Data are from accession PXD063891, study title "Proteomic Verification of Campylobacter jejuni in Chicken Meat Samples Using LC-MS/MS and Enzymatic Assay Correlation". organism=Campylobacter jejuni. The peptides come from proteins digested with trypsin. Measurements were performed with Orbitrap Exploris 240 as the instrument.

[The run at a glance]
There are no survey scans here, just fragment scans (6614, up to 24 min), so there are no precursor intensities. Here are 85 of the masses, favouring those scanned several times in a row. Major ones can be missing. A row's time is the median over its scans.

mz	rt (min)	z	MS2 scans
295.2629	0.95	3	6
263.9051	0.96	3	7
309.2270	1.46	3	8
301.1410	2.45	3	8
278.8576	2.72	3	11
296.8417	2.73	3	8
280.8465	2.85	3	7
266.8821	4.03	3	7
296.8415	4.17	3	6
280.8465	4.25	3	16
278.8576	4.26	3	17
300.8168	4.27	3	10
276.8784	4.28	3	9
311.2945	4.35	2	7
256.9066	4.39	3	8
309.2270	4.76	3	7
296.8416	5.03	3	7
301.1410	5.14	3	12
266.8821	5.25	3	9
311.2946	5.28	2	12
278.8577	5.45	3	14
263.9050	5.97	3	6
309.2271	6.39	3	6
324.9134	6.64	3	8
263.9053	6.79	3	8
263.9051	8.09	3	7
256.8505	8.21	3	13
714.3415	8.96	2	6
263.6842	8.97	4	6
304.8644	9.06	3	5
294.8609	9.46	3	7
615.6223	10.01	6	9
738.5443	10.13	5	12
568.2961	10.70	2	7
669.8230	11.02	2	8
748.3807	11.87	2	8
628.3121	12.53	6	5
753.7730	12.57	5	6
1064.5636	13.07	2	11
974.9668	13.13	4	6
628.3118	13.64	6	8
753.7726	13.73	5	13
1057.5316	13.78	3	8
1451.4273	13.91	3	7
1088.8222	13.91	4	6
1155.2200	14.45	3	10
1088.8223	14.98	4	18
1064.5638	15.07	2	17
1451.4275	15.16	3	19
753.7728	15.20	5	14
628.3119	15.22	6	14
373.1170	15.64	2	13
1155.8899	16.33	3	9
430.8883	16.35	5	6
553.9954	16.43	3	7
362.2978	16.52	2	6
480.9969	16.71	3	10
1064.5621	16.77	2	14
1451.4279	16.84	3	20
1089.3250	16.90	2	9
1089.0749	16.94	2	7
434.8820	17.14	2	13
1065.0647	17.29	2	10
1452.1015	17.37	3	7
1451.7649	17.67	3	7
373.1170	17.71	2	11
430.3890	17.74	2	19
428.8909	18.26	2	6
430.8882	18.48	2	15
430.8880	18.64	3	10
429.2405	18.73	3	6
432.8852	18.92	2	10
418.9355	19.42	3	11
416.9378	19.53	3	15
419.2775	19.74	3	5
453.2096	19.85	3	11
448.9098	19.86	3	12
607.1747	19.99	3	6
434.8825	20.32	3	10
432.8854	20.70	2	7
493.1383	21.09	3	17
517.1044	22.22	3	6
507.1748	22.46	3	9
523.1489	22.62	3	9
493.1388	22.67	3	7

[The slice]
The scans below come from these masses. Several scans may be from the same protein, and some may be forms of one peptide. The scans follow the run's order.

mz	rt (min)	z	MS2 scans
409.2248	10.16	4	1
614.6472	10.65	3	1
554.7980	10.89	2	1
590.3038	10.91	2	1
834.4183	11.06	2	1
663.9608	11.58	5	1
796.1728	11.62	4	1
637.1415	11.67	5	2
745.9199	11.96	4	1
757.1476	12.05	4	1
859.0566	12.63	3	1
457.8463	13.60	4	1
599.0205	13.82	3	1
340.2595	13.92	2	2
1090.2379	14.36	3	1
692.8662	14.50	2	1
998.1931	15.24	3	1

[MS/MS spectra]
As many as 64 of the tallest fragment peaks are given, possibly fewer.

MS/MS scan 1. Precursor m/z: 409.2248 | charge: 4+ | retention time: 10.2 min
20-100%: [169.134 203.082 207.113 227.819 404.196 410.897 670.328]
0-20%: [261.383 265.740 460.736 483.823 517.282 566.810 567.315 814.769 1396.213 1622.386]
Suggested sequence: AYGIPVILHTDHAAR - 90%
From: Fructose-bisphosphate aldolase (fbaA, A0A6F9MTR4)
Annotation: 207.113: a2+, 404.196: y7++, 670.328: y6+, 567.315: y10++ isotope, 517.282: y9++, 566.810: y10++, 460.736: y8++

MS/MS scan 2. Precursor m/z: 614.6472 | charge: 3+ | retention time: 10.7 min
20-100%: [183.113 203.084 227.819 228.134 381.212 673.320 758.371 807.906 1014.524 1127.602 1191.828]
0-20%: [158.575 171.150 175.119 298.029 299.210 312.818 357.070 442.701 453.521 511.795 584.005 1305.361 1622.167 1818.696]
Suggested sequence: AGVVSGDELNKVYEYAK - 90%
From: Fructose-bisphosphate aldolase (fbaA, A0A6F9MTR4)
Annotation: 758.371: y13++, 228.134: b3+, 807.906: y14++, 673.320: y5+, 1014.524: y8+, 381.212: y3+, 1127.602: y9+

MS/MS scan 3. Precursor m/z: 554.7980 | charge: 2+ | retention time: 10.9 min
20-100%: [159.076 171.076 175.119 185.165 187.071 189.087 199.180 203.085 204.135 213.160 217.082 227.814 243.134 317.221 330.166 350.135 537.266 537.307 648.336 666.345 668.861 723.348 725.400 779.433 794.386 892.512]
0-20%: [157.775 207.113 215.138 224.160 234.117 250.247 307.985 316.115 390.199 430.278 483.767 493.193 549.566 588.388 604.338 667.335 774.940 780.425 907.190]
Suggested sequence: SELIEGYLGK - 99%
From: Fumarate reductase cytochrome b subunit (F2N06_02285, A0A690KI96)
Annotation: 217.082: b2+, 666.345: y6+, 189.087: a2+, 779.433: y7+, 892.512: y8+, 204.135: y2+, 330.166: b3+, 350.135: internal-EGY, 537.307: y5+, 648.336: y6-H2O+, 317.221: y3+

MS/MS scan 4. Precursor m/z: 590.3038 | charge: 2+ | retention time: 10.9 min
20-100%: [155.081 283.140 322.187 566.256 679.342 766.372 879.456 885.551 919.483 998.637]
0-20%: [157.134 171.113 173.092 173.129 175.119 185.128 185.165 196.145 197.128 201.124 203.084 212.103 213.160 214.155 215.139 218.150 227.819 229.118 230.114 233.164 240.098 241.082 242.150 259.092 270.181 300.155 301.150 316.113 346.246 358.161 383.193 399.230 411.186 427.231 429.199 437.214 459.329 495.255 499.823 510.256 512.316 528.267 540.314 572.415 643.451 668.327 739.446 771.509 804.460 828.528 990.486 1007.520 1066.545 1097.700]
Suggested sequence: ATQISIEDFR - 99%
From: Methyl-accepting chemotaxis signal transduction protein (mcpB_2, A0AAX2M1F4)
Annotation: 766.372: y6+, 322.187: y2+, 879.456: y7+, 283.140: b3-H2O+, 679.342: y5+, 155.081: b2-H2O+, 566.256: y4+, 1007.520: y8+, 301.150: b3+, 201.124: internal-IS, 495.255: y8-H2O++, 242.150: internal-QI, 175.119: y1+, 990.486: y8-NH3+, 230.114: internal-TQ, 437.214: y3+, 173.092: b2+, 214.155: internal-QI-CO, 173.129: internal-IS-CO, 212.103: internal-TQ-H2O, 358.161: internal-IED

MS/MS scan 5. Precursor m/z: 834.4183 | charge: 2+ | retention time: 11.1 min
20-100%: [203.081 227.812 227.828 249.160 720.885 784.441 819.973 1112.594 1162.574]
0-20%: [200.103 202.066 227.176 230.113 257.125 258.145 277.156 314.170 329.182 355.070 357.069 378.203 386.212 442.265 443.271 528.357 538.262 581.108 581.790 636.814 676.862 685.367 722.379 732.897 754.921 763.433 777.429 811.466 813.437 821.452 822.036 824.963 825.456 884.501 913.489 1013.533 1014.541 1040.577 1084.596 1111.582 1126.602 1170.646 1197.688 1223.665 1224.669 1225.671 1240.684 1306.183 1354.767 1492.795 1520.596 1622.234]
Suggested sequence: LYTQPEDVALAYER - 90%
From: Fructose-bisphosphate aldolase (fbaA, A0A6F9MTR4)
Annotation: 1162.574: y10+, 249.160: a2+, 277.156: b2+, 821.452: y7+, 378.203: b3+, 722.379: y6+, 538.262: y4+, 636.814: y11-H2O++, 581.790: y10++

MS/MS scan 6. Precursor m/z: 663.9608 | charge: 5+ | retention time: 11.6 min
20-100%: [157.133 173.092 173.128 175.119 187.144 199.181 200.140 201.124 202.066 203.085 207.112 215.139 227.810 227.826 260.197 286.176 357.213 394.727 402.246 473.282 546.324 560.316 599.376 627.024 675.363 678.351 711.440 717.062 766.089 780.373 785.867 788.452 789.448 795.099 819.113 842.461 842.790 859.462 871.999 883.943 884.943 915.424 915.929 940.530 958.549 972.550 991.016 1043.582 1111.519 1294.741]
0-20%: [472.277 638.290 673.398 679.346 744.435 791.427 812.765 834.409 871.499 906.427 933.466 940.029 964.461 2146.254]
Suggested sequence: ISDKFSIAASFGNVHGVYKPGNVSLQPEILK - 90%
From: Fructose-bisphosphate aldolase (fbaA, A0A6F9MTR4)
Annotation: 187.144: y3++, 201.124: b2+, 842.790: y24+++ isotope, 795.099: y22+++, 173.128: a2+, 766.089: y21+++, 599.376: y5+, 940.530: y17++ isotope, 678.351: b6+, 871.999: y16++ isotope, 717.062: y20+++, 260.197: y2+, 1294.741: y12+, 842.461: y24+++, 627.024: y17+++, 871.499: y16++, 791.427: b7+, 940.029: y17++

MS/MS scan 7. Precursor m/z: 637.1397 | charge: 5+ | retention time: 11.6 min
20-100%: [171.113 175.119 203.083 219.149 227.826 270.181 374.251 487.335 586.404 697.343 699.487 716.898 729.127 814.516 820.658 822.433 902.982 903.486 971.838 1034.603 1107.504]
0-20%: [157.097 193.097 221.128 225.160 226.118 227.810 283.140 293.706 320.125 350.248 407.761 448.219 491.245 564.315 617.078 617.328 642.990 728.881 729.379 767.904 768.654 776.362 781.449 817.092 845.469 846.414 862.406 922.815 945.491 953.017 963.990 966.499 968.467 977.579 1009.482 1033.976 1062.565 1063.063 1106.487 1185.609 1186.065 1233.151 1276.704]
Suggested sequence: IGVFGDKPPFGYVDEKGVNQGYDIVLAKR - 99%
From: CjaA protein (cjaA, P94643)
Annotation: 487.335: y4+, 586.404: y5+, 171.113: b2+, 822.433: y22+++, 814.516: y7+, 903.486: y16++ isotope, 374.251: y3+, 699.487: y6+, 1034.603: y9+, 175.119: y1+, 270.181: b3+, 716.898: y13++, 902.982: y16++, 845.469: y15++, 1063.063: y19++ isotope, 1233.151: y22++, 977.579: y8+, 350.248: y6++, 293.706: y5++, 320.125: internal-FGD, 407.761: y7++, 157.097: internal-GV, 448.219: internal-FGDK, 1276.704: y11+, 1062.565: y19++

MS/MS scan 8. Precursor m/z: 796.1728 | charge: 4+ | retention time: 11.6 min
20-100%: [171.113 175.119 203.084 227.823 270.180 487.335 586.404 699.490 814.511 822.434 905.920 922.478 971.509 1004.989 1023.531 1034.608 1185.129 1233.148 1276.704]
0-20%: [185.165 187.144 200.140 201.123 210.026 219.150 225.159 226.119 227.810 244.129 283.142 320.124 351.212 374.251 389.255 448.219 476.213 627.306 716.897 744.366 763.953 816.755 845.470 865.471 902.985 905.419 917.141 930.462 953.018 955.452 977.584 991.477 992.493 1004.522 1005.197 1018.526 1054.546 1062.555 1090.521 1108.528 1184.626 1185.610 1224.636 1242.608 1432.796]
Same neutral mass as scan 7, at another charge and at about the same time. Recurring here: that scan's y9+, y11+, y13++, y15++, y16++, y19++, y22++ and y22+++.
Suggested sequence: IGVFGDKPPFGYVDEKGVNQGYDIVLAKR - 99%
From: CjaA protein (cjaA, P94643)
Annotation: 1233.148: y22++, 822.434: y22+++, 971.509: y26+++, 586.404: y5+, 171.113: b2+, 814.511: y7+, 175.119: y1+, 487.335: y4+, 270.180: b3+, 1034.608: y9+, 1023.531: y28+++, 1185.129: y21++ isotope, 922.478: y25+++, 1276.704: y11+, 699.490: y6+, 845.470: y15++, 902.985: y16++, 448.219: internal-FGDK, 244.129: internal-DK, 1224.636: y22-NH3++, 1432.796: y13+, 1184.626: y21++, 320.124: internal-FGD, 716.897: y13++, 374.251: y3+, 1004.522: y27+++, 977.584: y8+, 1062.555: y19++, 200.140: internal-AK

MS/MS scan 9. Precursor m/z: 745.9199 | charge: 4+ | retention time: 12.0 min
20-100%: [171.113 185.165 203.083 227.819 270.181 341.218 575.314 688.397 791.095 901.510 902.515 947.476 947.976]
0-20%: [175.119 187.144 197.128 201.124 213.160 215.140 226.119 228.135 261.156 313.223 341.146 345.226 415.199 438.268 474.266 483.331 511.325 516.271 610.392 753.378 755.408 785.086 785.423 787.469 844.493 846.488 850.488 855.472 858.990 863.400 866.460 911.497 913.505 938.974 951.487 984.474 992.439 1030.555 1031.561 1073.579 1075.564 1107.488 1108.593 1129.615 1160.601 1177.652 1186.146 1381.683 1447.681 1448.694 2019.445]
Suggested sequence: VALGVAVPQDSNISSIEDLKDKTLLLNK - 90%
From: CjaA protein (cjaA, P94643)
Annotation: 791.095: y21+++, 341.218: b4+, 171.113: b2+, 858.990: y15++, 313.223: a4+, 1186.146: y21++, 261.156: y2+, 1073.579: y19++, 610.392: b7+, 511.325: b6+, 483.331: a6+

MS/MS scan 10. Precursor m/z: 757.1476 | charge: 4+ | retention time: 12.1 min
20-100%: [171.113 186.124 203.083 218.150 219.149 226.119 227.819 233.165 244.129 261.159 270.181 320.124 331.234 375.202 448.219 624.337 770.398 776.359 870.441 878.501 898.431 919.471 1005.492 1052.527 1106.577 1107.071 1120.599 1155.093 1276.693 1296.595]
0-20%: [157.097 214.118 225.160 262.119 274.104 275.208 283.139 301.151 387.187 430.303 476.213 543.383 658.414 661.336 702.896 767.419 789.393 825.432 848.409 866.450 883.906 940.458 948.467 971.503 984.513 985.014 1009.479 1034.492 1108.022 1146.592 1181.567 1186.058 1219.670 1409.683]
Compared with scan 8, the neutral mass is about 156.10 Da lighter. Shared peaks include that scan's b2+ and b3+. Shifted by that mass: that scan's y3+ to 218.150 (y2+ here), y4+ to 331.234 (y3+ here), y5+ to 430.303 (y4+ here), y6+ to 543.383 (y5+ here), y7+ to 658.414 (y6+ here).
Suggested sequence: IGVFGDKPPFGYVDEKGVNQGYDIVLAK - 99%
From: CjaA protein (cjaA, P94643)
Annotation: 1155.093: y21++, 171.113: b2+, 770.398: y21+++, 331.234: y3+, 270.181: b3+, 919.471: y25+++, 1107.071: y20++ isotope, 218.150: y2+, 878.501: y8+, 1276.693: y12+, 870.441: y24+++, 1120.599: y10+, 186.124: internal-KG, 1106.577: y20++, 320.124: internal-FGD, 244.129: internal-DK, 448.219: internal-FGDK, 767.419: y14++, 430.303: y4+, 971.503: y27+++, 543.383: y5+, 985.014: y18++ isotope, 702.896: y13++, 658.414: y6+, 1219.670: y11+, 661.336: internal-PPFGYV, 214.118: internal-VN, 157.097: internal-GV, 301.151: internal-GDK, 984.513: y18++, 1146.592: y21-NH3++

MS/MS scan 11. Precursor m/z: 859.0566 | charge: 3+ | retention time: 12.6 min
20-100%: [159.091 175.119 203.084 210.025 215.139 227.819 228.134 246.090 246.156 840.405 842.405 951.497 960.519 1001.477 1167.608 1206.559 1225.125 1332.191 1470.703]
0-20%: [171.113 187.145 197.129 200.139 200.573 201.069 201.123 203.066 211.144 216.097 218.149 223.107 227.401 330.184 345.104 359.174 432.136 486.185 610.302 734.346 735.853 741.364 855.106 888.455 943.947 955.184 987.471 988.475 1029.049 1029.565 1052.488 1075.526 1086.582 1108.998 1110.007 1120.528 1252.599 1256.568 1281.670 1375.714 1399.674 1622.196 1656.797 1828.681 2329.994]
Suggested sequence: MNIDTDTQWAFWDGVREYEAK - 90%
From: Fructose-bisphosphate aldolase (fbaA, A0A6F9MTR4)
Annotation: 246.090: b2+, 951.497: y8+, 1470.703: y12+, 159.091: imm. W, 1252.599: y10+, 1656.797: y13+, 201.123: y2-NH3+, 1399.674: y11+, 1108.998: y18++, 200.139: y2-H2O+, 218.149: y2+, 735.853: y12++, 359.174: b3+

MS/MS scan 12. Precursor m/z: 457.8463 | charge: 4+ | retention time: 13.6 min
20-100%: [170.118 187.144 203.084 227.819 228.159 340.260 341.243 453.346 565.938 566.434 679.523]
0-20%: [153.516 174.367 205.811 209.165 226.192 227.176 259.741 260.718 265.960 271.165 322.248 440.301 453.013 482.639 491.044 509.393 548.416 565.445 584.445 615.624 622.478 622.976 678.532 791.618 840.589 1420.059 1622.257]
Suggested sequence: no peptide assigned

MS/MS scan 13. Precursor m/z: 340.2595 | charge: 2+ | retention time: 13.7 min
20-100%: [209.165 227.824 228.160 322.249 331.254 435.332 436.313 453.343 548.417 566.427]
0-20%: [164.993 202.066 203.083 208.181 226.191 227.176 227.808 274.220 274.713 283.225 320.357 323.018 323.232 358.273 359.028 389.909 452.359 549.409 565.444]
Suggested sequence: no reliable match

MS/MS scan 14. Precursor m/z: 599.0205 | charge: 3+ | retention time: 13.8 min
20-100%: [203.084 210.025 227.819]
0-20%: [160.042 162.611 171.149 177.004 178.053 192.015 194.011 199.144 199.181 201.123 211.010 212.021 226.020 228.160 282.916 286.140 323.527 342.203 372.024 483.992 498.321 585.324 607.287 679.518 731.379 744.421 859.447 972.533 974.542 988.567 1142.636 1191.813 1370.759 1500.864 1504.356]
Suggested sequence: VVILDLGILDTFHALR - 90%
From: ABC transporter substrate-binding protein (GRO02_07355, A0A6F9MW71)
Annotation: 972.533: y8+, 171.149: a2+, 859.447: y7+, 1142.636: y10+, 199.144: b2+, 744.421: y6+, 1370.759: y12+

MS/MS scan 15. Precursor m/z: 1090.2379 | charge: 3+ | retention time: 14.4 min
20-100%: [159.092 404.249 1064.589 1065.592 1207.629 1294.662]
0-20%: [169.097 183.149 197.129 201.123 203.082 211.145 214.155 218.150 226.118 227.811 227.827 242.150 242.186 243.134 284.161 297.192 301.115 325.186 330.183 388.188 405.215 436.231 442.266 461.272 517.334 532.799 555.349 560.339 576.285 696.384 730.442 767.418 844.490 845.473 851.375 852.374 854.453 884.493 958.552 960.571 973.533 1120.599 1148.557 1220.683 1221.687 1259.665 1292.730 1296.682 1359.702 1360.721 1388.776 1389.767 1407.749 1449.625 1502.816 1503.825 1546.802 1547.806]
Suggested sequence: LKEIAPTMFVGLDNANFLSSFENNVLSVAK - 90%
From: ABC transporter substrate-binding protein (GRO02_07355, A0A6F9MW71)
Annotation: 1294.662: y12+, 404.249: y4+, 1207.629: y11+, 1407.749: y13+, 973.533: y9+, 1120.599: y10+, 442.266: internal-KEIA, 555.349: b5+, 730.442: y7+, 218.150: y2+, 517.334: y5+, 844.490: y8+, 884.493: b8+, 301.115: internal-DNA, 201.123: y2-NH3+, 576.285: internal-PTMFV, 242.186: b2+

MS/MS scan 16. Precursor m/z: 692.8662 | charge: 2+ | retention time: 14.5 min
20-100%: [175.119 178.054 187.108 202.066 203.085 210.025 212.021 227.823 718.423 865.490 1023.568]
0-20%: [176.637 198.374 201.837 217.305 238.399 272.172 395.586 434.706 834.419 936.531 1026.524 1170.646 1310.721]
Suggested sequence: DVFSAFGLYLPR - 99%
From: Lipoprotein (GRO02_05725, A0A6F9MTL4)
Annotation: 187.108: a2+, 865.490: y7+, 1023.568: y9+, 718.423: y6+, 175.119: y1+, 1170.646: y10+, 272.172: y2+, 936.531: y8+

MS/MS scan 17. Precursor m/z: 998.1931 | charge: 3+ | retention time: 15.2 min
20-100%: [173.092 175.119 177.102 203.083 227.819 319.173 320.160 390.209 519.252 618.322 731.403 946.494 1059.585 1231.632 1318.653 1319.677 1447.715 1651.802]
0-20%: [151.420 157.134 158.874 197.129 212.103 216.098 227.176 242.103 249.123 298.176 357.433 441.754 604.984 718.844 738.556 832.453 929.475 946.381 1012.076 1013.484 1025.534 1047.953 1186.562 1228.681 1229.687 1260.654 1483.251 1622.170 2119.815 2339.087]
Suggested sequence: TAFLPNLSLTGLLGFESGDLNTLVEAGSR - 99%
From: CmeC (cmeC, A0A1C9A1J4)
Annotation: 320.160: b3+, 519.252: y5+, 1318.653: y13+, 1231.632: y12+, 618.322: y6+, 1059.585: y10+, 946.494: y9+, 1651.802: y16+, 390.209: y4+, 175.119: y1+, 1447.715: y14+, 731.403: y7+, 173.092: b2+, 319.173: y3+, 212.103: internal-PN, 832.453: y8+, 1229.687: b12+ isotope, 929.475: y9-NH3+, 216.098: internal-NT, 1228.681: b12+, 227.176: internal-LL

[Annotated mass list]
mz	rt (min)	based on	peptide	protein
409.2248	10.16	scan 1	AYGIPVILHTDHAAR	fbaA
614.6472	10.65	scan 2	AGVVSGDELNKVYEYAK	fbaA
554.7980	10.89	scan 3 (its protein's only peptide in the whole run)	SELIEGYLGK	Fumarate reductase cytochrome b subunit (A0A690KI96) (rests on one peptide)
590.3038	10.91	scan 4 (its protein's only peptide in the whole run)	ATQISIEDFR	Methyl-accepting chemotaxis signal transduction protein (A0AAX2M1F4) (rests on one peptide)
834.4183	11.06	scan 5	LYTQPEDVALAYER	fbaA
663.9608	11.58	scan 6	ISDKFSIAASFGNVHGVYKPGNVSLQPEILK	fbaA
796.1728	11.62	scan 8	IGVFGDKPPFGYVDEKGVNQGYDIVLAKR	cjaA
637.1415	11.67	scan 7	IGVFGDKPPFGYVDEKGVNQGYDIVLAKR	cjaA
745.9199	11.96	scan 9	VALGVAVPQDSNISSIEDLKDKTLLLNK	cjaA
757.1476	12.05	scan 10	IGVFGDKPPFGYVDEKGVNQGYDIVLAK	cjaA
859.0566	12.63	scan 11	MNIDTDTQWAFWDGVREYEAK	fbaA
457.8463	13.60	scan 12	unknown	-
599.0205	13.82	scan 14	VVILDLGILDTFHALR	ABC transporter substrate-binding protein (A0A6F9MW71)
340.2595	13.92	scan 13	unknown	-
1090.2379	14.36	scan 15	LKEIAPTMFVGLDNANFLSSFENNVLSVAK	ABC transporter substrate-binding protein (A0A6F9MW71)
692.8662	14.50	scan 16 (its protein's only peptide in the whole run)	DVFSAFGLYLPR	Lipoprotein (A0A6F9MTL4) (rests on one peptide)
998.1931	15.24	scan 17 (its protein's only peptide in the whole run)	TAFLPNLSLTGLLGFESGDLNTLVEAGSR	cmeC (rests on one peptide)

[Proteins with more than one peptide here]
- Scans 1, 2, 5, 6 and 11: 5 peptides of Fructose-bisphosphate aldolase (fbaA, A0A6F9MTR4). These scans cover residues 9-25, 94-108, 190-203, 207-237 and 281-301 of its 354 residues.
- Scans 7, 8, 9 and 10: 3 peptides of CjaA protein (cjaA, P94643). These scans cover residues 43-71 and 128-155 of its 279 residues.
- Scans 14 and 15: 2 peptides of ABC transporter substrate-binding protein (GRO02_07355, A0A6F9MW71). These scans cover residues 72-87 and 145-174 of its 329 residues.